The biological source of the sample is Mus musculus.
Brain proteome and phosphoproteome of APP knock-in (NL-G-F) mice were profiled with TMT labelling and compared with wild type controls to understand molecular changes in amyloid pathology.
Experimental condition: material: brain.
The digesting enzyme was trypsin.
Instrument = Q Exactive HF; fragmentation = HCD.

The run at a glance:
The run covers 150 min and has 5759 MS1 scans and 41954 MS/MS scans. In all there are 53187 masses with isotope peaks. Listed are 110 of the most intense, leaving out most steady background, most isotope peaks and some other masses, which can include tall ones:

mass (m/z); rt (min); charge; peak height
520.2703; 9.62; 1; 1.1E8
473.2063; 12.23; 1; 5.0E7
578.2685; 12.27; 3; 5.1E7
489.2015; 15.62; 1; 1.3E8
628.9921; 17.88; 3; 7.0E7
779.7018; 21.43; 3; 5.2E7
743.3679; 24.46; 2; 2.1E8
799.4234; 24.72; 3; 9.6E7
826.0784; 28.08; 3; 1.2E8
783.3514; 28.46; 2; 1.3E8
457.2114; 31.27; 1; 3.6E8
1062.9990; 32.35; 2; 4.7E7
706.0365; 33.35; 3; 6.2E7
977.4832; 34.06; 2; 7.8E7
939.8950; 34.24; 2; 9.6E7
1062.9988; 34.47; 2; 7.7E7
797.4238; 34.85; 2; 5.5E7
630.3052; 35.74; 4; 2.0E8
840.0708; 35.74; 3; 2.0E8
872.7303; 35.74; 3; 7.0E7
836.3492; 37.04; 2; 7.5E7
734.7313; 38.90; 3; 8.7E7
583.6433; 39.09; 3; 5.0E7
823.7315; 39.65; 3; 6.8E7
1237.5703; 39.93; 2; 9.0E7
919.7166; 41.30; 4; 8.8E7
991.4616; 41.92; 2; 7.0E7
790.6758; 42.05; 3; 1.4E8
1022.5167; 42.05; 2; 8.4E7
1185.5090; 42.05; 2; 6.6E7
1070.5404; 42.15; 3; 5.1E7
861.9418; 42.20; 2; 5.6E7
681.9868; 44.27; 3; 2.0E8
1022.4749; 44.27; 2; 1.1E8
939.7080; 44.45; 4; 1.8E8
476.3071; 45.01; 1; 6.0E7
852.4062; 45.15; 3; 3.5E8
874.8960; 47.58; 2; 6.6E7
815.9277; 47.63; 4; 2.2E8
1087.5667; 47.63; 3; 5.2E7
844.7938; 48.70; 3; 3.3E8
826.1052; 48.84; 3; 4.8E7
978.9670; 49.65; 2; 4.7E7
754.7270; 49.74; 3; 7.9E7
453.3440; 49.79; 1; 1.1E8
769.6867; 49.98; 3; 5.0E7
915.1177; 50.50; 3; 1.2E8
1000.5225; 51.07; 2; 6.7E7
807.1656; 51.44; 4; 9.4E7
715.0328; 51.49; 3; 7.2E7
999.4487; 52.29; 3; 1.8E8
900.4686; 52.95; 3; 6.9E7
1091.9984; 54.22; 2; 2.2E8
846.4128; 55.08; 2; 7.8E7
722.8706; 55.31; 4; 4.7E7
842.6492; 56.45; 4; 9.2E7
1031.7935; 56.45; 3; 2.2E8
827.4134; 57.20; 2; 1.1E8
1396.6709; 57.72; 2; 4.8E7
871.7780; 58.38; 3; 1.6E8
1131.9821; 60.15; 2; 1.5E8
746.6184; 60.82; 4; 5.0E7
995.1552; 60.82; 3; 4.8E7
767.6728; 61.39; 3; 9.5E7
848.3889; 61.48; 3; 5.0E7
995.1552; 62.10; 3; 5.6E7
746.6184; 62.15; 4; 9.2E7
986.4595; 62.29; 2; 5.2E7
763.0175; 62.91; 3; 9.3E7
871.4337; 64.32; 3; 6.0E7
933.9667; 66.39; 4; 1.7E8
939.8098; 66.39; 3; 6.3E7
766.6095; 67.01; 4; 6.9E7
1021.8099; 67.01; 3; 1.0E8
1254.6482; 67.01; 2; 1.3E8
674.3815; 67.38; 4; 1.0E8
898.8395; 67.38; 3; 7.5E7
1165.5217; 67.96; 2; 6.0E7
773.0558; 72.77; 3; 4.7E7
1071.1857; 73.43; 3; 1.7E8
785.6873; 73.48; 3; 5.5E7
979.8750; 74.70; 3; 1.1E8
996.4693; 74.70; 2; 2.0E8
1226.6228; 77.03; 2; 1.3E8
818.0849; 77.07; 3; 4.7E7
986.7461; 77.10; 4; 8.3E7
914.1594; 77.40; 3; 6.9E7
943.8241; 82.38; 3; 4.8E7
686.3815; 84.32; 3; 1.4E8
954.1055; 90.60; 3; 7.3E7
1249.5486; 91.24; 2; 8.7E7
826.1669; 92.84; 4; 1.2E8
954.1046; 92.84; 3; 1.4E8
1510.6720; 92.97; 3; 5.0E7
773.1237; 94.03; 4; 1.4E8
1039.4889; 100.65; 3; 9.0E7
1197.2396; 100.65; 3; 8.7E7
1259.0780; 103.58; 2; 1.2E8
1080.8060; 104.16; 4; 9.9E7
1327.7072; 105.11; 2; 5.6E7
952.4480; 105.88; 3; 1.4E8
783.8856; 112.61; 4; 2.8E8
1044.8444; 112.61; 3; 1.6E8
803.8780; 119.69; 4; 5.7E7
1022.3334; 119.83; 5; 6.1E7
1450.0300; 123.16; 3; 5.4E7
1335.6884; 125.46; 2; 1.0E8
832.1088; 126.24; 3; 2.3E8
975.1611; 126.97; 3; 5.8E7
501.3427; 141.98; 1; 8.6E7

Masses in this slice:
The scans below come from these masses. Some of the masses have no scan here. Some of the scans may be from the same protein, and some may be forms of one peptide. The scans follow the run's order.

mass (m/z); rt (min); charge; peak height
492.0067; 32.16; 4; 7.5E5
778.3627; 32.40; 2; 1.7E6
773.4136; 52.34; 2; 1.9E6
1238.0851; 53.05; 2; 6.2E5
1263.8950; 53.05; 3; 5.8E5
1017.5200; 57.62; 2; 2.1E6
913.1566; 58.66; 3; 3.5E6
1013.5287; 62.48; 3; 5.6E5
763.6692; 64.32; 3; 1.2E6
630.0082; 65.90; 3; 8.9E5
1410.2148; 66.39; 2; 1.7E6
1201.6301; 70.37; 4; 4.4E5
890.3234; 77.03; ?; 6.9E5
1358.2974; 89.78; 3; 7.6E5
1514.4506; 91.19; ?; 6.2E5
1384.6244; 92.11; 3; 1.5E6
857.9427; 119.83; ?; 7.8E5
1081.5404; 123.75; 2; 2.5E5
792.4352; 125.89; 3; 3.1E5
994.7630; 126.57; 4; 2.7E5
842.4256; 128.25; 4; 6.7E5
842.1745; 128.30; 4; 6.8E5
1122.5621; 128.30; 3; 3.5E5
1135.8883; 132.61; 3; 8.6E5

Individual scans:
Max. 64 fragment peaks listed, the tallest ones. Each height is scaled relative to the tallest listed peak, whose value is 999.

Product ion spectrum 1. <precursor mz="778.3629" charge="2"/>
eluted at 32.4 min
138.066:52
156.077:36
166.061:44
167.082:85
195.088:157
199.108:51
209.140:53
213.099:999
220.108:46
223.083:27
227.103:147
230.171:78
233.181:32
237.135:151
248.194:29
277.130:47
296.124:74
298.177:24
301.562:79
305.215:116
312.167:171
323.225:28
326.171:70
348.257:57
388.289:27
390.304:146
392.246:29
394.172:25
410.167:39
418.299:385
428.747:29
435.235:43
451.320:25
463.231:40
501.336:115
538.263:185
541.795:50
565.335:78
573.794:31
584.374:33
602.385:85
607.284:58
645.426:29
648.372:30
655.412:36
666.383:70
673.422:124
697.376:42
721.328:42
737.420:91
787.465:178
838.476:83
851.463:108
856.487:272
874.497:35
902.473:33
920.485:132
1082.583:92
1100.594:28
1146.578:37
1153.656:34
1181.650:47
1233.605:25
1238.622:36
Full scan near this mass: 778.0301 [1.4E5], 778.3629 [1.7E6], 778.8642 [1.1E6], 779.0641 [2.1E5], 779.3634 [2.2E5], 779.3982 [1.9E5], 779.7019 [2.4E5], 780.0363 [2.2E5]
Best candidate: (+304.21)-LM(+15.99)TANS(+79.97)PEVHG (99%)
Protein: Stannin (Snn, P61807)
Annotation: y2-H2O 195.09, PE-CO internal 199.11, VH-CO internal 209.14, y2 213.10, PE internal 227.10, VH internal 237.14, tag ion 305.22, y3 312.17, PEV internal 326.17, a1 390.30, b1 418.30, PEVH internal 463.23, b2-CH4SO 501.34, y5 538.26, b2 565.34, b3-CH4SO 602.39, y6-H3PO4 607.28, b3-H2O 648.37, b3 666.38, b4-CH4SO 673.42, y7-H3PO4 721.33, b4 737.42, b5-CH4SO 787.47, b5 851.46, b6-H3PO4 920.49, b8-H3PO4 1146.58

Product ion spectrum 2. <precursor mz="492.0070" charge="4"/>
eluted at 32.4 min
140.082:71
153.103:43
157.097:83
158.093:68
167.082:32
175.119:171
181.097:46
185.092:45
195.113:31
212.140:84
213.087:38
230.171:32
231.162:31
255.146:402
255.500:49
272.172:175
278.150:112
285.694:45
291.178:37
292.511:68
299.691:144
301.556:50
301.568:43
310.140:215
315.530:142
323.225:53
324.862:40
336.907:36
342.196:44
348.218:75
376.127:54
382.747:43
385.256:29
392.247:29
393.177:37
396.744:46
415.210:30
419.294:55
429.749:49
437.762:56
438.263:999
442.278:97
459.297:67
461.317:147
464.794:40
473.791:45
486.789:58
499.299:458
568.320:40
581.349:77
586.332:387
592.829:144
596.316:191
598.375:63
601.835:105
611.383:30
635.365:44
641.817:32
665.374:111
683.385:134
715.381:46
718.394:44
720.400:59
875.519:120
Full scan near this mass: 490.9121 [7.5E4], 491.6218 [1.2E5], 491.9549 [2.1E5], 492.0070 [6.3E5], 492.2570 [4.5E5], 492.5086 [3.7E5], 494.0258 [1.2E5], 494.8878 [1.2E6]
Best candidate: (+304.21)-RHPPT(+79.97)PPDPSGGLPR (99%)
Protein: Gamma-aminobutyric acid type B receptor subunit 1 (Gabbr1, Q9WV18)
Annotation: PS-CO internal 157.10, y1-NH3 158.09, PS-H2O internal 167.08, y1 175.12, PS internal 185.09, PP internal 195.11, PD internal 213.09, b1^2+ 231.16, y2-NH3 255.15, y2 272.17, b2-NH3^2+ 291.18, b2^2+ 299.69, PPD internal 310.14, y7^2+ 342.20, b3^2+ 348.22, PPT(+79.97) internal 376.13, y3 385.26, b4^2+ 396.74, b5-H3PO4^2+ 438.26, y4 442.28, b1 461.32, b6-H3PO4^2+ 486.79, y5 499.30, y6-H2O 568.32, b2-NH3 581.35, y6 586.33, b8-H3PO4^2+ 592.83, b2 598.38, b8^2+ 641.82, y7-H2O 665.37, y7 683.39, b5-H3PO4 875.52

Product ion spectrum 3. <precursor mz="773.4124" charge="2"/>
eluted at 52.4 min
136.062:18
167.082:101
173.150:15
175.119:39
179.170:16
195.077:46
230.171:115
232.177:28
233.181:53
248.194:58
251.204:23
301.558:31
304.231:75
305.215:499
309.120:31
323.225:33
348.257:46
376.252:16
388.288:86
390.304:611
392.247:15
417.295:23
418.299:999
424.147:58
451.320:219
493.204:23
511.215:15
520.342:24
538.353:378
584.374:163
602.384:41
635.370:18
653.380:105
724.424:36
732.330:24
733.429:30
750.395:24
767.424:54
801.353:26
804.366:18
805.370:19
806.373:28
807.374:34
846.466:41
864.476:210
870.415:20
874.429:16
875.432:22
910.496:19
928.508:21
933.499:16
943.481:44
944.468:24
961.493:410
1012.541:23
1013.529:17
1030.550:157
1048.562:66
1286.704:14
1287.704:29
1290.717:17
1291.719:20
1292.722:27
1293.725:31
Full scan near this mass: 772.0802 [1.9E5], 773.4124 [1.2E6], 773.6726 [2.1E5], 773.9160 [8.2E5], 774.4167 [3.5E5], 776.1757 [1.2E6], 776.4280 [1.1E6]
Best candidate: (+304.21)-LPS(+79.97)PNDSK(+304.21) (99%)
Protein: Receptor tyrosine-protein kinase erbB-4 (Erbb4, Q61527)
Annotation: tag ion 305.22, a1 390.30, b1 418.30, y1 451.32, y2-H2O 520.34, y2 538.35, b3-H3PO4 584.37, y3-H2O 635.37, y3 653.38, precursor-H3PO4^2+ 724.42, y4-NH3 750.40, y4 767.42, y5-H2O 846.47, y5 864.48, b5-H2O 875.43, b6-H3PO4 910.50, y6-H3PO4 933.50, y7-H3PO4 1030.55

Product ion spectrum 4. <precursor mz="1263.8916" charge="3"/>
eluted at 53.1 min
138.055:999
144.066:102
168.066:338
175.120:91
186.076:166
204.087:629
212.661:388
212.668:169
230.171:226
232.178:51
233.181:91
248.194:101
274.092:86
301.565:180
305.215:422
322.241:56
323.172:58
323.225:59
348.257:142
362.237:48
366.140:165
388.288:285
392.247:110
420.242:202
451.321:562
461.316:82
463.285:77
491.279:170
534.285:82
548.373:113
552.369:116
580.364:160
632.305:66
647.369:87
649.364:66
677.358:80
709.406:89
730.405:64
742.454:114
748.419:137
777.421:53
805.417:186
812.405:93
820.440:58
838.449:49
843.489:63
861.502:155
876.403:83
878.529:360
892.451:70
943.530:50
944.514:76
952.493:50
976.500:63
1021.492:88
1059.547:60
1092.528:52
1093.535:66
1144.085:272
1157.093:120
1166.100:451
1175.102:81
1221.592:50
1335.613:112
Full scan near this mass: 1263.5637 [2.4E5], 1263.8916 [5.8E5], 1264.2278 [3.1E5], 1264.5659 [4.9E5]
Best candidate: (+304.21)-GEWQSEAQDTM(+15.99)K(+304.21)T(+79.97)GS(+79.97)STNN(+0.98)NEEEK(+304.21) (25%); alternatively (+304.21)-GEWQSEAQDTM(+15.99)K(+304.21)T(+79.97)GS(+79.97)STN(+0.98)NNEEEK(+304.21) (10%); alternatively (+304.21)-GEWQSEAQDTM(+15.99)K(+304.21)TGSS(+79.97)T(+79.97)NNNEEEK(+304.21) selected as M+1 (5%); alternatively (+304.21)-GEWQSEAQDTM(+15.99)K(+304.21)TGS(+79.97)S(+79.97)TNNNEEEK(+304.21) selected as M+1 (5%)
Protein: Gamma-aminobutyric acid type B receptor subunit 1 (Gabbr1, Q9WV18), if the peptide is right
Annotation, taking the likeliest candidate: tag ion 305.22, b1 362.24, y1 451.32, a2 463.29, b2 491.28, y2 580.36, a3 649.36, b3 677.36, y3 709.41, a4 777.42, b4 805.42, y4-H2O 820.44, y4 838.45, b5 892.45, y5 952.49, b6 1021.49, b7 1092.53, b7 isotope 1093.54, b9 1335.61

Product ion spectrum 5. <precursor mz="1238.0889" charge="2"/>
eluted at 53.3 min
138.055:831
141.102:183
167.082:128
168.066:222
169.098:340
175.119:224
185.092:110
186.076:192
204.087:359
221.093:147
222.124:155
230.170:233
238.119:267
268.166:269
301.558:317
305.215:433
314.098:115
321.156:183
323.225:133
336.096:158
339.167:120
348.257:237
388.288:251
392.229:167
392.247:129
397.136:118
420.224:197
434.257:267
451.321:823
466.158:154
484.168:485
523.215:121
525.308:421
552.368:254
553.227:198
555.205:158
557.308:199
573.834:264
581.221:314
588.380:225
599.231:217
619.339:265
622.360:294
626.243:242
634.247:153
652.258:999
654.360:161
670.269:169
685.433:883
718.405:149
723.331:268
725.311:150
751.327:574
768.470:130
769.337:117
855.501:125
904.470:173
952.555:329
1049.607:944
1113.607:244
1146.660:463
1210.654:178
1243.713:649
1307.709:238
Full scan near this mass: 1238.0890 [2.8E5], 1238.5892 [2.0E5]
Best candidate: (+42.01)-S(+79.97)SDTSPAVVTTPPPPSM(+15.99)PHK(+304.21) (60%); alternatively (+42.01)-SSDTS(+79.97)PAVVTTPPPPSM(+15.99)PHK(+304.21) (15%); alternatively (+42.01)-SS(+79.97)DTSPAVVTTPPPPSM(+15.99)PHK(+304.21) (10%)
Protein: Gamma-adducin (Add3, Q9QYB5), if the peptide is right
Annotation, taking the likeliest candidate: tag ion 305.22, b3-H3PO4 314.10, y1 451.32, y2 588.38, b6-H3PO4 599.23, b7-H3PO4 670.27, y3 685.43, y4-CH4SO 768.47, b8-H3PO4 769.34, y5-CH4SO 855.50, y6-CH4SO 952.56, y7-CH4SO 1049.61, y7 1113.61, y8-CH4SO 1146.66, y8 1210.65, y9-CH4SO 1243.71, y9 1307.71

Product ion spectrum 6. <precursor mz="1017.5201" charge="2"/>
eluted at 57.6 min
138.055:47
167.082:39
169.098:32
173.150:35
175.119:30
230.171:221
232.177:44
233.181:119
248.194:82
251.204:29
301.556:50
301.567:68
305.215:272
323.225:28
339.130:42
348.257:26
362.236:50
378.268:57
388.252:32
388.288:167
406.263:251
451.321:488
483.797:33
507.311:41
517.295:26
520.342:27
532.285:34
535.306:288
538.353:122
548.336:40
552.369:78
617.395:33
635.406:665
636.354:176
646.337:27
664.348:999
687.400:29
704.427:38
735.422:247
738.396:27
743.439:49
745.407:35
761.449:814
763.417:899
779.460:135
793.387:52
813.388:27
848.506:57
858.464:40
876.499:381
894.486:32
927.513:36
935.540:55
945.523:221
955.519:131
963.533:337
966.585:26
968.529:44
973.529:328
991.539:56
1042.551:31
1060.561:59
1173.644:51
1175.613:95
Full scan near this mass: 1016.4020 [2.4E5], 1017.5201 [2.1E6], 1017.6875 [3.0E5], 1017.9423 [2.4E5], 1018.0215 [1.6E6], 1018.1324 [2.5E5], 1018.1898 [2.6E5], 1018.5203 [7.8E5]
Best candidate: (+304.21)-TEEVLSPDGS(+79.97)PSK(+304.21) (95%)
Protein: Gamma-adducin (Add3, Q9QYB5)
Annotation: tag ion 305.22, a1 378.27, b1 406.26, y1 451.32, a2 507.31, b2-H2O 517.30, y2-H2O 520.34, b2 535.31, y2 538.35, y3-H2O 617.40, y3 635.41, a3 636.35, b3-H2O 646.34, b3 664.35, y4-H3PO4 704.43, a4 735.42, b4-H2O 745.41, y5-H3PO4 761.45, b4 763.42, a5 848.51, b5 876.50, a6 935.54, b6-H2O 945.52, b6 963.53, precursor-H3PO4^2+ 968.53, y7-H3PO4 973.53, y8-H3PO4 1060.56, y9-H3PO4 1173.64, b8 1175.61

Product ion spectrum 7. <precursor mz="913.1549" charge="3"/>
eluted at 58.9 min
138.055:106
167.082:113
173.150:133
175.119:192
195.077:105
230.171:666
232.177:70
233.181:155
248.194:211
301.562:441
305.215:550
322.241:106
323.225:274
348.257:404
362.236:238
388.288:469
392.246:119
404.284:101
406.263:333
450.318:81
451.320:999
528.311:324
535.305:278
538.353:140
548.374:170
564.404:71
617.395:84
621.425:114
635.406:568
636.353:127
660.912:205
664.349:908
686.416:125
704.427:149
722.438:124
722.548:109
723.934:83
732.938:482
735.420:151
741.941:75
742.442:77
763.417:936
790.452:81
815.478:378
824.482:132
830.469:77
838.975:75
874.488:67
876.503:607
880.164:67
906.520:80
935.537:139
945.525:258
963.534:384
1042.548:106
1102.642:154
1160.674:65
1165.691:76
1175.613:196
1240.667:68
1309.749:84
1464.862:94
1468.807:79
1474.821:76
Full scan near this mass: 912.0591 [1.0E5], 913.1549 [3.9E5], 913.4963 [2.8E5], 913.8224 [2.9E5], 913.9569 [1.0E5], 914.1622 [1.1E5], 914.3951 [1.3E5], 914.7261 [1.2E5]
Compared with scan 6, this peptide measures about 703.42 Da heavier. The peaks in common include scan 6's b3, b4, b5, b6, b8, y1, y2 and y3.
Best candidate: (+304.21)-TEEVLSPDGSPS(+79.97)K(+304.21)SPSK(+304.21) (50%); alternatively (+304.21)-TEEVLSPDGSPSK(+304.21)S(+79.97)PSK(+304.21) (35%); alternatively (+304.21)-TEEVLSPDGS(+79.97)PSK(+304.21)SPSK(+304.21) (10%)
Protein: Gamma-adducin (Add3, Q9QYB5)
Annotation, taking the likeliest candidate: tag ion 305.22, b1 406.26, y1 451.32, b2 535.31, y2 538.35, y3-H2O 617.40, y3 635.41, a3 636.35, y7-H3PO4^2+ 660.91, b3 664.35, y4-H2O 704.43, y4 722.44, y9-H3PO4^2+ 732.94, a4 735.42, b4 763.42, y10-H3PO4^2+ 790.45, y11-H3PO4^2+ 838.98, b5 876.50, a6 935.54, b6-H2O 945.53, b6 963.53, b8 1175.61, y9-H3PO4 1464.86

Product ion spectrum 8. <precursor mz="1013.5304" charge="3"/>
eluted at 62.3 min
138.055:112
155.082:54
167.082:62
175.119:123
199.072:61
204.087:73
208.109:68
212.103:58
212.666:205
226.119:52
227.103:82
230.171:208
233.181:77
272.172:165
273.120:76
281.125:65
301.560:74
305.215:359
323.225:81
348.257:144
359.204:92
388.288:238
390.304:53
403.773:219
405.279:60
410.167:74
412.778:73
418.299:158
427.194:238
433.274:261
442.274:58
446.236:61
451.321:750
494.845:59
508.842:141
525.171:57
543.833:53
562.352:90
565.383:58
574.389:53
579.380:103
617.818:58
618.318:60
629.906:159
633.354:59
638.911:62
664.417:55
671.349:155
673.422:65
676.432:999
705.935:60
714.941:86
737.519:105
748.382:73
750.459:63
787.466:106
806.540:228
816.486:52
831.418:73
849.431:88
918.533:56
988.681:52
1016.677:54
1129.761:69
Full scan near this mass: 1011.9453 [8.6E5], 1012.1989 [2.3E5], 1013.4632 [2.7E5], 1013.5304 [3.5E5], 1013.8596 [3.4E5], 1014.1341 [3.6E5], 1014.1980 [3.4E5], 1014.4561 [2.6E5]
Best candidate: (+304.21)-K(+304.21)S(+79.97)PLIESTANM(+15.99)ENNQPQK(+304.21) selected as M+1 (98%)
Protein: Protein phosphatase 1 regulatory subunit 12A (Ppp1r12a, Q9DBR7)
Annotation: QP internal 226.12, tag ion 305.22, b2-H3PO4^2+ 403.77, y1 451.32, b4-H3PO4^2+ 508.84, y2-NH3 562.35, b5-H3PO4^2+ 565.38, y2 579.38, b6-H3PO4^2+ 629.91, b7-H3PO4^2+ 673.42, y3 676.43, b1 737.52, y4-NH3 787.47, b2-H3PO4 806.54, b10-H3PO4^2+ 816.49, y5 918.53, b4-H3PO4 1016.68, b5-H3PO4 1129.76

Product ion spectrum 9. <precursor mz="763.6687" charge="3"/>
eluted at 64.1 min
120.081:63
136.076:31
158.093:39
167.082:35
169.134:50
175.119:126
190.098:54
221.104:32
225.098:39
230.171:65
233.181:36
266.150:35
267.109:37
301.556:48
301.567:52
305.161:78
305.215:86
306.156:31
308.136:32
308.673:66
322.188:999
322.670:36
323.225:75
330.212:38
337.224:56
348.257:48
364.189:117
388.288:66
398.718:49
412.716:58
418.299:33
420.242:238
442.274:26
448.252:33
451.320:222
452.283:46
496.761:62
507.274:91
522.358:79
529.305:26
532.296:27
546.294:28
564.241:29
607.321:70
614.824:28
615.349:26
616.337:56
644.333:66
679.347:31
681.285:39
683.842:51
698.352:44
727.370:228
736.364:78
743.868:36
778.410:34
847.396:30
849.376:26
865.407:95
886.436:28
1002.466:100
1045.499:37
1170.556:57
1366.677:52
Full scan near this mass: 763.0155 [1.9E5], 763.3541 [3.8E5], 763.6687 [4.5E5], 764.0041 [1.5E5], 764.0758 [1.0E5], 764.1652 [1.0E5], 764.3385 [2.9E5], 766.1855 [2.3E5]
Best candidate: (+304.21)-DSHT(+79.97)PVS(+79.97)VHEEIGDFR (99%)
Protein: Bromodomain PHD finger transcription factor (Bptf, A2A654)
Annotation: imm(F) 120.08, y1-NH3 158.09, y1 175.12, SH internal 225.10, HE internal 267.11, y2-NH3 305.16, tag ion 305.22, y2 322.19, b3^2+ 322.67, b4-H3PO4^2+ 364.19, b5-H3PO4^2+ 412.72, b1 420.24, b2 507.27, y5 607.32, a3 616.34, b3 644.33, y12-H3PO4^2+ 683.84, b4-H3PO4 727.37, y6 736.36, y7-H2O 847.40, y7 865.41, y8 1002.47, y10-H3PO4 1170.56, y12-H3PO4 1366.68

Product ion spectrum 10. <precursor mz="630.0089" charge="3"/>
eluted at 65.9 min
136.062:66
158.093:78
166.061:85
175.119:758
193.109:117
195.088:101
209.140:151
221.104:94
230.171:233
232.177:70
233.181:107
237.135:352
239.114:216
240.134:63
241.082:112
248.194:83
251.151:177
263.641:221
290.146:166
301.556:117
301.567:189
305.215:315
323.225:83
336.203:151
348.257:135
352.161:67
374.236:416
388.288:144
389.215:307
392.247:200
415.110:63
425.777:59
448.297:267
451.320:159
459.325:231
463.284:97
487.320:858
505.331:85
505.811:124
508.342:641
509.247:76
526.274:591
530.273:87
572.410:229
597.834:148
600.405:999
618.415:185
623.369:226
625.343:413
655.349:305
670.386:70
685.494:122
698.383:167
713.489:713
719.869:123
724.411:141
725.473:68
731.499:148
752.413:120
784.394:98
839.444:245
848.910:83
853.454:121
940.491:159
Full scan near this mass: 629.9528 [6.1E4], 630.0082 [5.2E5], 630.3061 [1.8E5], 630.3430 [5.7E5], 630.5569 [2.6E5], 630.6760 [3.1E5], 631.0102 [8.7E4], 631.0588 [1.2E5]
Best candidate: (+304.21)-S(+79.97)IIIHTSEDGK(+304.21) (98%)
Protein: Cannabinoid receptor 1 (Cnr1, P47746)
Annotation: tag ion 305.22, b5-H3PO4^2+ 425.78, y1 451.32, b2-H3PO4 487.32, y2 508.34, y7-H2O^2+ 530.27, b3-H3PO4 600.41, y3 623.37, a3 670.39, b3 698.38, b4-H3PO4 713.49, y4 752.41, y5 839.44, y6 940.49

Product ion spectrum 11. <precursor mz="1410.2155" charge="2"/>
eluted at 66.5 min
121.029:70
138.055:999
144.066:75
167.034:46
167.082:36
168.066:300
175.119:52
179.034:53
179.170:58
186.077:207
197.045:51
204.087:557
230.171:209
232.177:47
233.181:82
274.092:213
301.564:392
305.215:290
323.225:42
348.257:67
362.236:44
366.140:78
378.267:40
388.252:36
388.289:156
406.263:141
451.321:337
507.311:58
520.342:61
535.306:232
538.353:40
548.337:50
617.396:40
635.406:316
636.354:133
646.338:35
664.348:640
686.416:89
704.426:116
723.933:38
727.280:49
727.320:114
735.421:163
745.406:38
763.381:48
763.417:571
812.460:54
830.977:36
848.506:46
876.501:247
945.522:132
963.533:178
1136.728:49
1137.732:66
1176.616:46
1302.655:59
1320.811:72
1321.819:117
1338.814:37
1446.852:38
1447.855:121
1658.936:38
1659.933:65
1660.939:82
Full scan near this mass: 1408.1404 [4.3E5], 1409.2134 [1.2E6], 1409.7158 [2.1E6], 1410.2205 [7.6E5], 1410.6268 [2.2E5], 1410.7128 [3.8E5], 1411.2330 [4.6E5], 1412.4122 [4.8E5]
Best candidate: (+304.21)-TEEVLSPDGS(+79.97)PSK(+304.21)S(+79.97)PSK(+304.21) selected as M+2 (85%); alternatively (+304.21)-TEEVLS(+79.97)PDGSPSK(+304.21)S(+79.97)PSK(+304.21) selected as M+2 (10%)
Protein: Gamma-adducin (Add3, Q9QYB5)
Annotation, taking the likeliest candidate: tag ion 305.22, a1 378.27, b1 406.26, y1 451.32, a2 507.31, y2-H2O 520.34, b2 535.31, y2 538.35, y3-H2O 617.40, y3 635.41, a3 636.35, b3-H2O 646.34, b3 664.35, y4-H3PO4 704.43, a4 735.42, b4-H2O 745.41, b4 763.42, a5 848.51, b5 876.50, b6-H2O 945.52, b6 963.53, y5-H3PO4 1136.73, y5-H3PO4 isotope 1137.73, y7-H3PO4 1320.81, y7-H3PO4 isotope 1321.82

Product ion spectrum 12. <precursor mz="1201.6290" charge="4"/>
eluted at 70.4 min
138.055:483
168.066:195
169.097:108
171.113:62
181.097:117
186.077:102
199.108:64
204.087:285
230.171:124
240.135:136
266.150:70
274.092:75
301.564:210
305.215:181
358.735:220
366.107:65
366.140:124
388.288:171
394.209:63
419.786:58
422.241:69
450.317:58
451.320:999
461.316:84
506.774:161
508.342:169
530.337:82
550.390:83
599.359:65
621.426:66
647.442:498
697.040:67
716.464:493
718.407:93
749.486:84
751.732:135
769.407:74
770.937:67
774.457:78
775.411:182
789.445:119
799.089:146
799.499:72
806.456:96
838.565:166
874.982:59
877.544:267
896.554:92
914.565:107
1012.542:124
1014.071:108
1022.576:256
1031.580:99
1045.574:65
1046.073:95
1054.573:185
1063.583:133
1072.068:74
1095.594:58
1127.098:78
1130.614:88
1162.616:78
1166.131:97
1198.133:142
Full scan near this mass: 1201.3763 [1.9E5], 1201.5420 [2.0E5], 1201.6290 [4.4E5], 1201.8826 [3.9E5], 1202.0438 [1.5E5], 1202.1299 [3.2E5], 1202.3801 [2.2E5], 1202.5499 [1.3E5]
Best candidate: (+304.21)-TK(+304.21)PM(+15.99)ASVSNAHTSSTQAAPAAVTAPTLSSNQGTPTS(+79.97)PVK(+304.21) selected as M+1 (90%)
Protein: Protein phosphatase 1 regulatory subunit 12A (Ppp1r12a, Q9DBR7)
Annotation: AP internal 169.10, AV internal 171.11, PT-H2O internal 181.10, PT internal 199.11, AAP internal 240.14, tag ion 305.22, y4-H3PO4^2+ 358.74, PTS(+79.97) internal 366.11, b2^2+ 419.79, y1 451.32, y6^2+ 506.77, y2 550.39, y3 647.44, y4-H3PO4 716.46, b16^3+ 751.73, b9^2+ 770.94, b17^3+ 775.41, b18^3+ 799.09, b10^2+ 806.46, b2 838.57, b11^2+ 874.98, y6-H3PO4 914.57, y6 1012.54, b16^2+ 1127.10, b17^2+ 1162.62, b18^2+ 1198.13

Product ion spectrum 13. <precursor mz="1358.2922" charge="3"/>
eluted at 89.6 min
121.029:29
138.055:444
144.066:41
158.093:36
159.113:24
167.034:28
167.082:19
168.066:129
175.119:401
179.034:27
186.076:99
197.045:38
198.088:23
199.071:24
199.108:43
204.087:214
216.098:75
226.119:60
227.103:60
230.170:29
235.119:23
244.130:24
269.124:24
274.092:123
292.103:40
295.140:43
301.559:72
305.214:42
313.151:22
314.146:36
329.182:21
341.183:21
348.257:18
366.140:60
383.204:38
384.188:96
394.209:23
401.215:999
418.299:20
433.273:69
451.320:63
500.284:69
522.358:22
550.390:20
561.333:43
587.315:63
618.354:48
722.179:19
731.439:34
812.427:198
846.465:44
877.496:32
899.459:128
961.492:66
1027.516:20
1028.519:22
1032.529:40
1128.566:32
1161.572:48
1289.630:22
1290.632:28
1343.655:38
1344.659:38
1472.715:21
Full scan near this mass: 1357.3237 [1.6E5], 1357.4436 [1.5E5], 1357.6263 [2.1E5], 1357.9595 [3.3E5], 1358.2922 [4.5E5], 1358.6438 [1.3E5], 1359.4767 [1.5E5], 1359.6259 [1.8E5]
Best candidate: (+304.21)-QQGLDDAEQGSLS(+79.97)DDAASVSQIQ(+0.98)SQTQSPQSVPER selected as M+1 (35%); alternatively (+304.21)-QQGLDDAEQGS(+79.97)LSDDAASVSQIQSQTQSPQSVPER selected as M+2 (10%); alternatively (+304.21)-QQGLDDAEQGSLS(+79.97)DDAASVSQIQSQ(+0.98)TQSPQSVPER selected as M+1 (10%); alternatively (+304.21)-QQGLDDAEQGSLSDDAASVS(+79.97)QIQSQTQSPQSVPER selected as M+2 (10%)
Protein: Gamma-adducin (Add3, Q9QYB5), if the peptide is right
Annotation, taking the likeliest candidate: y1-NH3 158.09, y1 175.12, SQ-H2O internal 198.09, PE-CO internal 199.11, SQ internal 216.10, PQ internal 226.12, PE internal 227.10, QSP-H2O internal 295.14, tag ion 305.21, QSP internal 313.15, SQI internal 329.18, y3-H2O 383.20, y3-NH3 384.19, y3 401.22, b1 433.27, y4 500.28, b2 561.33, y5 587.32, b3 618.35, b4 731.44, y7 812.43, b5 846.47, y8 899.46, b6 961.49, y9 1027.52, y9 isotope 1028.52, b7 1032.53, y10 1128.57, b8 1161.57, b9 1289.63, b9 isotope 1290.63, y12 1343.66, y12 isotope 1344.66

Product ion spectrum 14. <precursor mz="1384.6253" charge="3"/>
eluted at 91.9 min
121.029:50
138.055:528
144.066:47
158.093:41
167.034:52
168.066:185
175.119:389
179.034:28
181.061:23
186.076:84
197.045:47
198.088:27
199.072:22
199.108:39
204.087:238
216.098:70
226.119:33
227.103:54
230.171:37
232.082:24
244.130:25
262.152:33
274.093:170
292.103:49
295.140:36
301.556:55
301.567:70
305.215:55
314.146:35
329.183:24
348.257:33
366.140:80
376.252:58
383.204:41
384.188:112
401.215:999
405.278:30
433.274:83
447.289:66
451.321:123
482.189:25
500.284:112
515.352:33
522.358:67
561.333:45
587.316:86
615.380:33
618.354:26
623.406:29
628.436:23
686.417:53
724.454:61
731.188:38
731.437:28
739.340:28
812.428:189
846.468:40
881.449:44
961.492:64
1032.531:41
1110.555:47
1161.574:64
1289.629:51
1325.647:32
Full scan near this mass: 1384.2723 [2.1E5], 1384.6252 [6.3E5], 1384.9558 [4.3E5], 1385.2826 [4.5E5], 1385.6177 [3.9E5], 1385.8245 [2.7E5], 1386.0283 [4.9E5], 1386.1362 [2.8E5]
Best candidate: (+304.21)-QQGLDDAEQGS(+79.97)LSDDAASVSQIQSQTQS(+79.97)PQSVPER selected as M+1 (30%); alternatively (+304.21)-QQGLDDAEQGSLSDDAAS(+79.97)VSQIQSQTQS(+79.97)PQSVPER selected as M+1 (20%); alternatively (+304.21)-QQGLDDAEQGSLS(+79.97)DDAASVSQIQSQTQS(+79.97)PQSVPER selected as M+1 (20%); alternatively (+304.21)-QQGLDDAEQGSLSDDAASVS(+79.97)QIQSQTQS(+79.97)PQSVPER selected as M+1 (20%)
Protein: Gamma-adducin (Add3, Q9QYB5)
Annotation, taking the likeliest candidate: y1-NH3 158.09, y1 175.12, SQ-H2O internal 198.09, PE-CO internal 199.11, SQ internal 216.10, PQ internal 226.12, PE internal 227.10, tag ion 305.22, SQI internal 329.18, y3-H2O 383.20, y3-NH3 384.19, y3 401.22, a1 405.28, b1 433.27, y4 500.28, b2 561.33, y5 587.32, b3 618.35, b4 731.44, y7 812.43, b5 846.47, y8-H3PO4 881.45, b6 961.49, b7 1032.53, y10-H3PO4 1110.56, b8 1161.57, b9 1289.63, y12-H3PO4 1325.65

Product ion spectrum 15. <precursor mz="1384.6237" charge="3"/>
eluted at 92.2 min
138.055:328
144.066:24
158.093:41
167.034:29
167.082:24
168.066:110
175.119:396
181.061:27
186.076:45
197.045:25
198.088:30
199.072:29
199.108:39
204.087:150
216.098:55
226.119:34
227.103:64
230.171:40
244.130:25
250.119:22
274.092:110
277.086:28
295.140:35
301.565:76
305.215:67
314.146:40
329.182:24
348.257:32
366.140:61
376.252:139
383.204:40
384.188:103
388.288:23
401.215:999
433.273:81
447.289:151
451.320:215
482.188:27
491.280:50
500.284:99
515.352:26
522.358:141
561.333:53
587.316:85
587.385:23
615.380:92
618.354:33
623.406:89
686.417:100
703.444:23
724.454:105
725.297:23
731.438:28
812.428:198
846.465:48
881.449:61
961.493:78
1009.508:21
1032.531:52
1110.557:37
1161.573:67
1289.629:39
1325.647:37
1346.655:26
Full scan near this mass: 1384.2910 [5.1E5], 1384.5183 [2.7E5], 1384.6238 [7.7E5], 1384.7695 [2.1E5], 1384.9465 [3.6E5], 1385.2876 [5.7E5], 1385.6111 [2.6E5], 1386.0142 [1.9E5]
Best candidate: (+304.21)-QQGLDDAEQGS(+79.97)LSDDAASVSQIQSQTQS(+79.97)PQSVPER selected as M+1 (35%); alternatively (+304.21)-QQGLDDAEQGSLSDDAASVS(+79.97)QIQSQTQS(+79.97)PQSVPER selected as M+1 (20%); alternatively (+304.21)-QQGLDDAEQGSLSDDAAS(+79.97)VSQIQSQTQS(+79.97)PQSVPER selected as M+1 (20%); alternatively (+304.21)-QQGLDDAEQGSLS(+79.97)DDAASVSQIQSQTQS(+79.97)PQSVPER selected as M+1 (20%)
Protein: Gamma-adducin (Add3, Q9QYB5)
Annotation, taking the likeliest candidate: y1-NH3 158.09, y1 175.12, SQ-H2O internal 198.09, PE-CO internal 199.11, SQ internal 216.10, PQ internal 226.12, PE internal 227.10, tag ion 305.22, SQI internal 329.18, y3-H2O 383.20, y3-NH3 384.19, y3 401.22, b1 433.27, y4 500.28, b2 561.33, y5 587.32, b3 618.35, a4 703.44, b4 731.44, y7 812.43, b5 846.47, y8-H3PO4 881.45, b6 961.49, y9-H3PO4 1009.51, b7 1032.53, y10-H3PO4 1110.56, b8 1161.57, b9 1289.63, y12-H3PO4 1325.65, b10 1346.66

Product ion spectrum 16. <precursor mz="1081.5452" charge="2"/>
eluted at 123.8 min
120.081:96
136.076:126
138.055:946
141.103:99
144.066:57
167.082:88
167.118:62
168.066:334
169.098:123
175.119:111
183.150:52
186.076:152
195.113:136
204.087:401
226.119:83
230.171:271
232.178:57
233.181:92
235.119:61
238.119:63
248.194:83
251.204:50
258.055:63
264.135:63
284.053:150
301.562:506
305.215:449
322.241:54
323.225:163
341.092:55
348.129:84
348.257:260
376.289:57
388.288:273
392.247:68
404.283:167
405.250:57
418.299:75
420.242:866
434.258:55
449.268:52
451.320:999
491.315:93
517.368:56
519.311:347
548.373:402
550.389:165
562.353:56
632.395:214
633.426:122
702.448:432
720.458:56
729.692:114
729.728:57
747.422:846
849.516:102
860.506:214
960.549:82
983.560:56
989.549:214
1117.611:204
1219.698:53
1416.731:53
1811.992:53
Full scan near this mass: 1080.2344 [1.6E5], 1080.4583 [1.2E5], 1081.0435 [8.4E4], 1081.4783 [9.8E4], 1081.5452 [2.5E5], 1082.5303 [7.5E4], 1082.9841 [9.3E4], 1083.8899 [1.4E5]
Best candidate: (+304.21)-DVLDIEQFS(+79.97)T(+79.97)VK(+304.21) (90%)
Protein: G protein-coupled receptor kinase 5 (Grk5, Q8VEB1) (or a close relative)
Annotation: imm(F) 120.08, tag ion 305.22, a1 392.25, b1 420.24, y1 451.32, a2 491.32, b2 519.31, y2 550.39, b3 632.40, y3-H3PO4 633.43, b4 747.42, b5 860.51, b6 989.55, b7 1117.61

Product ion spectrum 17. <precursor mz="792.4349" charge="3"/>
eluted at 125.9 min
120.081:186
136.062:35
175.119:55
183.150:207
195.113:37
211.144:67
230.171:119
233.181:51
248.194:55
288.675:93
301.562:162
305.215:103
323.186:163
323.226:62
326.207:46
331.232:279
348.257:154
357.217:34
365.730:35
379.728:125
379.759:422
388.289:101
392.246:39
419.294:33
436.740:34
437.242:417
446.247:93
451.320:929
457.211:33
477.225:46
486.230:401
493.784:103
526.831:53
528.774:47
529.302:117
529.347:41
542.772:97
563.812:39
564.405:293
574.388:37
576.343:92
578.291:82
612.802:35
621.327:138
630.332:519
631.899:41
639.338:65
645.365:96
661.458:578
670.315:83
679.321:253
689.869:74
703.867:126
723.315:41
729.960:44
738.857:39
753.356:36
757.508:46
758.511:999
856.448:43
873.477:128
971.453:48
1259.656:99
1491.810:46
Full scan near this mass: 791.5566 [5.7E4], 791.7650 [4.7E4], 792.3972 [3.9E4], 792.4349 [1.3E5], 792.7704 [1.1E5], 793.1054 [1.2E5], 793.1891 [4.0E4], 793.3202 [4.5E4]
Best candidate: (+304.21)-RDS(+79.97)LDLASDFLPPIK(+304.21) (99%)
Protein: Aquaporin-4 (Aqp4, A0A5F8MQ17)
Annotation: imm(F) 120.08, LP-CO internal 183.15, PP internal 195.11, LP internal 211.14, b2^2+ 288.68, tag ion 305.22, b3-H3PO4^2+ 323.19, y3^2+ 331.23, b4-H3PO4^2+ 379.73, y4^2+ 379.76, b5-H3PO4^2+ 437.24, y1 451.32, b5-H2O^2+ 477.23, b5^2+ 486.23, b6-H3PO4^2+ 493.78, b7-H3PO4^2+ 529.30, b6^2+ 542.77, y2 564.41, b2 576.34, b7^2+ 578.29, b8-H2O^2+ 612.80, b9-H3PO4^2+ 630.33, b3-H3PO4 645.37, y3 661.46, b9-H2O^2+ 670.32, b9^2+ 679.32, b10-H3PO4^2+ 703.87, y4 758.51, b5-H3PO4 873.48, b5 971.45, b9-H3PO4 1259.66

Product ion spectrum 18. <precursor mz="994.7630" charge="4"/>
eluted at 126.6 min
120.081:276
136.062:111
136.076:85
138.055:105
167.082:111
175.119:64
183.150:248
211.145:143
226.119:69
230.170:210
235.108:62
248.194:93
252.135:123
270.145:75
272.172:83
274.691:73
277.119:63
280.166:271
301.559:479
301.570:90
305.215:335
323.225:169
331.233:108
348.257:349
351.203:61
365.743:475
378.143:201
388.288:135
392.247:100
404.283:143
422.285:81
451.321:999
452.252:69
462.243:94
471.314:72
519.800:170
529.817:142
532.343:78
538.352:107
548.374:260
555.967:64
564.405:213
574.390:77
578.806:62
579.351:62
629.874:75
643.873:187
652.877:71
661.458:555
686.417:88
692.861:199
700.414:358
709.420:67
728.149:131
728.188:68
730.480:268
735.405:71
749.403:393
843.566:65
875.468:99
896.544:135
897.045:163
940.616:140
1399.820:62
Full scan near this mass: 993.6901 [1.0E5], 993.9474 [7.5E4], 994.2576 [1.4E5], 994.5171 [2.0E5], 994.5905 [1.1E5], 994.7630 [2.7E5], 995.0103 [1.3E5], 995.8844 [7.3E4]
Best candidate: (+304.21)-HK(+304.21)S(+79.97)DVEIPATVTAFSFEDDSAPLS(+79.97)PLK(+304.21) selected as M+2 (90%)
Protein: Gamma-adducin (Add3, Q9QYB5)
Annotation: imm(F) 120.08, IP-CO internal 183.15, IP internal 211.15, FS internal 235.11, PAT-H2O internal 252.14, PAT internal 270.15, FE internal 277.12, tag ion 305.22, y3^2+ 331.23, y4-H3PO4^2+ 365.74, PLS(+79.97) internal 378.14, y5-H3PO4^2+ 422.29, y1 451.32, b6^3+ 462.24, y6^2+ 519.80, b4-H3PO4^2+ 529.82, b9^3+ 555.97, y2 564.41, b4^2+ 578.81, b5-H3PO4^2+ 579.35, b6-H3PO4^2+ 643.87, y3 661.46, b6^2+ 692.86, b7-H3PO4^2+ 700.41, y4-H3PO4 730.48, b7^2+ 749.40, y5-H3PO4 843.57, y6-H3PO4 940.62, b7-H3PO4 1399.82

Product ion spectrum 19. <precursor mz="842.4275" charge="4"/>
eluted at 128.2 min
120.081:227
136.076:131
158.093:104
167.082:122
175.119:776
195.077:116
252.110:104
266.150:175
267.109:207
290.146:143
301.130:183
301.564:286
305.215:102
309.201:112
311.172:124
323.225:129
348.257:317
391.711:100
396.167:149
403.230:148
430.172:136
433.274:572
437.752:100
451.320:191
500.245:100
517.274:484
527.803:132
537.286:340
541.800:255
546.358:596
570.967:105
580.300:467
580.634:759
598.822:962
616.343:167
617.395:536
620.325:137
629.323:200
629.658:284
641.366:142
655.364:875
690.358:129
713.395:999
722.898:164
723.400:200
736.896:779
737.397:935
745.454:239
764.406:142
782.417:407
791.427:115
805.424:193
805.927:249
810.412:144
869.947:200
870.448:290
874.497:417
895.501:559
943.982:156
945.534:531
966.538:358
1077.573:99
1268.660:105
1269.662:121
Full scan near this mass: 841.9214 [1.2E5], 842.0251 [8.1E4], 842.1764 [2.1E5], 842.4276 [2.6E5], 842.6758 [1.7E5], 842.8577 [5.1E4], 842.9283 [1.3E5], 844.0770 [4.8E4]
Best candidate: (+304.21)-QLAQEAHNIYHEFLSSQALS(+79.97)PVNIDR selected as M+2 (99%)
Protein: Regulator of G-protein signaling 14 (Rgs14, P97492)
Annotation: imm(F) 120.08, imm(Y) 136.08, y1-NH3 158.09, y1 175.12, HN internal 252.11, HE internal 267.11, y2 290.15, YH internal 301.13, tag ion 305.22, PVN internal 311.17, y7-H3PO4^2+ 391.71, y3 403.23, YHE internal 430.17, b1 433.27, y4-NH3 500.25, y4 517.27, b11^3+ 537.29, b7^2+ 541.80, b2 546.36, b12^3+ 580.30, b12^3+ isotope 580.63, b8^2+ 598.82, y5 616.34, b3 617.40, b13^3+ 629.32, b13^3+ isotope 629.66, b9^2+ 655.36, y6 713.40, b10^2+ 736.90, b10^2+ isotope 737.40, b4 745.45, y7-H3PO4 782.42, b11^2+ 805.42, b11^2+ isotope 805.93, b12^2+ 869.95, b12^2+ isotope 870.45, b5 874.50, y8-H3PO4 895.50, b6 945.53, y9-H3PO4 966.54, y12-H3PO4 1268.66, y12-H3PO4 isotope 1269.66

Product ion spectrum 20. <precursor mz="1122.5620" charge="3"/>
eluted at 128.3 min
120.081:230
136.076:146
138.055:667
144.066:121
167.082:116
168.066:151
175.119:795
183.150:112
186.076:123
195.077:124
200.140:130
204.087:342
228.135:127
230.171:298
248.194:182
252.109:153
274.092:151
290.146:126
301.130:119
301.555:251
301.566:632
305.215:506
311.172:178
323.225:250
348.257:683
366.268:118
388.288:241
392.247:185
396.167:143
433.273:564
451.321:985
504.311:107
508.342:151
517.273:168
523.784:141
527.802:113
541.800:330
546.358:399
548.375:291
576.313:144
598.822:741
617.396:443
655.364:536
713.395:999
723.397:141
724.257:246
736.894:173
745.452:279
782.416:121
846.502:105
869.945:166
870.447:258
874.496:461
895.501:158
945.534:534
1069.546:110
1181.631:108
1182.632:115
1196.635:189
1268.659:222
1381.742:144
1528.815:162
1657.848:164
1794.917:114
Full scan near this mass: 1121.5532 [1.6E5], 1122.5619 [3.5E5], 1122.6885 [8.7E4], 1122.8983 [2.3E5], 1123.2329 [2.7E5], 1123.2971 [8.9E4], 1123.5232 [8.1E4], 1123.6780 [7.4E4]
Best candidate: (+304.21)-QLAQEAHNIYHEFLSSQALS(+79.97)PVNIDR selected as M+1 (99%)
Protein: Regulator of G-protein signaling 14 (Rgs14, P97492)
Annotation: imm(F) 120.08, imm(Y) 136.08, y1 175.12, NI-CO internal 200.14, NI internal 228.14, HN internal 252.11, y2 290.15, YH internal 301.13, tag ion 305.22, PVN internal 311.17, b1 433.27, y4 517.27, b7^2+ 541.80, b2 546.36, b8^2+ 598.82, b3 617.40, b9^2+ 655.36, y6 713.40, b10^2+ 736.89, b4 745.45, y7-H3PO4 782.42, a5 846.50, b12^2+ 869.95, b12^2+ isotope 870.45, b5 874.50, y8-H3PO4 895.50, b6 945.53, y11-H3PO4 1181.63, y11-H3PO4 isotope 1182.63, b8 1196.64, y12-H3PO4 1268.66, y13-H3PO4 1381.74, y14-H3PO4 1528.82, y15-H3PO4 1657.85, y16-H3PO4 1794.92

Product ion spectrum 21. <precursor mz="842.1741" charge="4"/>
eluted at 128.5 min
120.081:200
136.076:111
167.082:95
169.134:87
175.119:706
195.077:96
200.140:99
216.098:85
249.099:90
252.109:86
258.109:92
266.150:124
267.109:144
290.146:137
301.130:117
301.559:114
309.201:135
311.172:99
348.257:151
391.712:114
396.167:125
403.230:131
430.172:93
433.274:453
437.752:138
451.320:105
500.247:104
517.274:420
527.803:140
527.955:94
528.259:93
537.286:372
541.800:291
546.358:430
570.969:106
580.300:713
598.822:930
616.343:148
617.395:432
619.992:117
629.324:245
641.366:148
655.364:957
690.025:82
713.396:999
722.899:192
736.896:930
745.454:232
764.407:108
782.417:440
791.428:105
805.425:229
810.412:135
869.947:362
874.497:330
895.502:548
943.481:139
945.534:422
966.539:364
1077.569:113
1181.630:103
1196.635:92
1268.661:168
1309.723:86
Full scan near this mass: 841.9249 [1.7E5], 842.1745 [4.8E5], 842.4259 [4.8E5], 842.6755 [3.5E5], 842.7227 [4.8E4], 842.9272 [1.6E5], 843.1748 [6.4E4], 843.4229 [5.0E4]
Best candidate: (+304.21)-QLAQEAHNIYHEFLSSQALS(+79.97)PVNIDR selected as M+1 (99%)
Protein: Regulator of G-protein signaling 14 (Rgs14, P97492)
Annotation: imm(F) 120.08, imm(Y) 136.08, y1 175.12, SQ internal 216.10, HE-H2O internal 249.10, HN internal 252.11, QE internal 258.11, HE internal 267.11, y2 290.15, YH internal 301.13, PVN internal 311.17, y7-H3PO4^2+ 391.71, y3 403.23, YHE internal 430.17, b1 433.27, y4-NH3 500.25, y4 517.27, HNIY internal 528.26, b11^3+ 537.29, b7^2+ 541.80, b2 546.36, b12^3+ 580.30, b8^2+ 598.82, y5 616.34, b3 617.40, b13^3+ 629.32, b9^2+ 655.36, y6 713.40, b10^2+ 736.90, b4 745.45, y7-H3PO4 782.42, b11^2+ 805.43, b12^2+ 869.95, b5 874.50, y8-H3PO4 895.50, b13^2+ 943.48, b6 945.53, y9-H3PO4 966.54, y11-H3PO4 1181.63, b8 1196.64, y12-H3PO4 1268.66, b9 1309.72

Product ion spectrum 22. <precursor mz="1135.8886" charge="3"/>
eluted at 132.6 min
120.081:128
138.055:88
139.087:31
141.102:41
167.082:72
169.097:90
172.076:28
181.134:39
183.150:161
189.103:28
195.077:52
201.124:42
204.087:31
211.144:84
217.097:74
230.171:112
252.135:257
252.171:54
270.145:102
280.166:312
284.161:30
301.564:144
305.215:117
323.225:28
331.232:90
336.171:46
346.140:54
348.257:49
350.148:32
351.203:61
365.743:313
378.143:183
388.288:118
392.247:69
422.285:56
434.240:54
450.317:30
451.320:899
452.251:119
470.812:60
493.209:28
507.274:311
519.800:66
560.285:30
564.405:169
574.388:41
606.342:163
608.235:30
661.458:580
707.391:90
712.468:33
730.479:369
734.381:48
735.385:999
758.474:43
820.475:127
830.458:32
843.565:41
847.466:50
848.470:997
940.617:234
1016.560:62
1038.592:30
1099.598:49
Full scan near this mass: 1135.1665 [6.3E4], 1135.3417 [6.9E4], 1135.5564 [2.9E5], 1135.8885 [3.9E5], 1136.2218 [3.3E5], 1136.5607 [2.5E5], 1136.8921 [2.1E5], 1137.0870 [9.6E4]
Best candidate: (+304.21)-SDVEIPAT(+79.97)VTAFSFEDDSAPLS(+79.97)PLK(+304.21) selected as M+1 (35%); alternatively (+304.21)-SDVEIPATVTAFSFEDDS(+79.97)APLS(+79.97)PLK(+304.21) selected as M+1 (25%); alternatively (+304.21)-SDVEIPATVT(+79.97)AFSFEDDSAPLS(+79.97)PLK(+304.21) selected as M+1 (20%); alternatively (+304.21)-SDVEIPATVTAFS(+79.97)FEDDSAPLS(+79.97)PLK(+304.21) selected as M+1 (15%)
Protein: Gamma-adducin (Add3, Q9QYB5)
Annotation, taking the likeliest candidate: imm(F) 120.08, PA-CO internal 141.10, PA internal 169.10, IP-CO internal 183.15, VT internal 201.12, IP internal 211.14, tag ion 305.22, y3^2+ 331.23, y4-H3PO4^2+ 365.74, PLS(+79.97) internal 378.14, b1 392.25, y5-H3PO4^2+ 422.29, y1 451.32, y6-H3PO4^2+ 470.81, b2 507.27, y6^2+ 519.80, y2 564.41, b3 606.34, y3 661.46, a4 707.39, y4-H3PO4 730.48, b4 735.39, a5 820.48, b5-H2O 830.46, y5-H3PO4 843.57, b5 848.47, y6-H3PO4 940.62, b7 1016.56, y6 1038.59, b8-H3PO4 1099.60

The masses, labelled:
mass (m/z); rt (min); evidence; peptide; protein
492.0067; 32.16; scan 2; (+304.21)-RHPPT(+79.97)PPDPSGGLPR; Gabbr1
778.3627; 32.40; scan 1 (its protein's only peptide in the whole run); (+304.21)-LM(+15.99)TANS(+79.97)PEVHG; Snn (rests on one peptide)
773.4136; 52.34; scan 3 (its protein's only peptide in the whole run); (+304.21)-LPS(+79.97)PNDSK(+304.21); Erbb4 (rests on one peptide)
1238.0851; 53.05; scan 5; (+42.01)-S(+79.97)SDTSPAVVTTPPPPSM(+15.99)PHK(+304.21) (uncertain); Add3, if the peptide is right
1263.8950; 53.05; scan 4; (+304.21)-GEWQSEAQDTM(+15.99)K(+304.21)T(+79.97)GS(+79.97)STNN(+0.98)NEEEK(+304.21) (only a guess); Gabbr1, if the peptide is right
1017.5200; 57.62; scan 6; (+304.21)-TEEVLSPDGS(+79.97)PSK(+304.21); Add3
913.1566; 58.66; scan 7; (+304.21)-TEEVLSPDGSPS(+79.97)K(+304.21)SPSK(+304.21) (site uncertain); Add3
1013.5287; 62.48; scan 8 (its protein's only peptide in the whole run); (+304.21)-K(+304.21)S(+79.97)PLIESTANM(+15.99)ENNQPQK(+304.21) selected as M+1; Ppp1r12a (rests on one peptide)
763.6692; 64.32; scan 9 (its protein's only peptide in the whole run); (+304.21)-DSHT(+79.97)PVS(+79.97)VHEEIGDFR; Bptf (rests on one peptide)
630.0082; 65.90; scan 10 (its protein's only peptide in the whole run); (+304.21)-S(+79.97)IIIHTSEDGK(+304.21); Cnr1 (rests on one peptide)
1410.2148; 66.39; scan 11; (+304.21)-TEEVLSPDGS(+79.97)PSK(+304.21)S(+79.97)PSK(+304.21) selected as M+2 (site uncertain); Add3
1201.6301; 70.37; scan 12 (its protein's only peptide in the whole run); (+304.21)-TK(+304.21)PM(+15.99)ASVSNAHTSSTQAAPAAVTAPTLSSNQGTPTS(+79.97)PVK(+304.21) selected as M+1; Ppp1r12a (rests on one peptide)
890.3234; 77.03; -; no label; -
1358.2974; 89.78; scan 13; (+304.21)-QQGLDDAEQGSLS(+79.97)DDAASVSQIQ(+0.98)SQTQSPQSVPER selected as M+1 (only a guess); Add3, if the peptide is right
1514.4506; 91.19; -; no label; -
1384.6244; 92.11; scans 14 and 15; (+304.21)-QQGLDDAEQGS(+79.97)LSDDAASVSQIQSQTQS(+79.97)PQSVPER selected as M+1 (site uncertain); Add3
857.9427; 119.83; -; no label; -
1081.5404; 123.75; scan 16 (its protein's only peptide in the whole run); (+304.21)-DVLDIEQFS(+79.97)T(+79.97)VK(+304.21); Grk5 (or a close relative) (rests on one peptide)
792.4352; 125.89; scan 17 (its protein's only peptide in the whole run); (+304.21)-RDS(+79.97)LDLASDFLPPIK(+304.21); Aqp4 (rests on one peptide)
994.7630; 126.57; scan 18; (+304.21)-HK(+304.21)S(+79.97)DVEIPATVTAFSFEDDSAPLS(+79.97)PLK(+304.21) selected as M+2; Add3
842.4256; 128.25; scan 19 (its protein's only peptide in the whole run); (+304.21)-QLAQEAHNIYHEFLSSQALS(+79.97)PVNIDR selected as M+2; Rgs14 (rests on one peptide)
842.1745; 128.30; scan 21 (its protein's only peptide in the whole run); (+304.21)-QLAQEAHNIYHEFLSSQALS(+79.97)PVNIDR selected as M+1; Rgs14 (rests on one peptide)
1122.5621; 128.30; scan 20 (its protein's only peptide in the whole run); (+304.21)-QLAQEAHNIYHEFLSSQALS(+79.97)PVNIDR selected as M+1; Rgs14 (rests on one peptide)
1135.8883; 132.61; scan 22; (+304.21)-SDVEIPAT(+79.97)VTAFSFEDDSAPLS(+79.97)PLK(+304.21) selected as M+1 (site uncertain); Add3

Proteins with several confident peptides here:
- Scans 6, 7, 11, 14, 15, 18 and 22: 5 peptides of Gamma-adducin (Add3, Q9QYB5). These scans cover residues 400-426, 573-607 and 668-684 of its 706 residues. Scans 5 and 13 may belong here too.
- Scans 8 and 12: 2 peptides of Protein phosphatase 1 regulatory subunit 12A (Ppp1r12a, Q9DBR7). These scans cover residues 298-315 and 374-412 of its 1029 residues.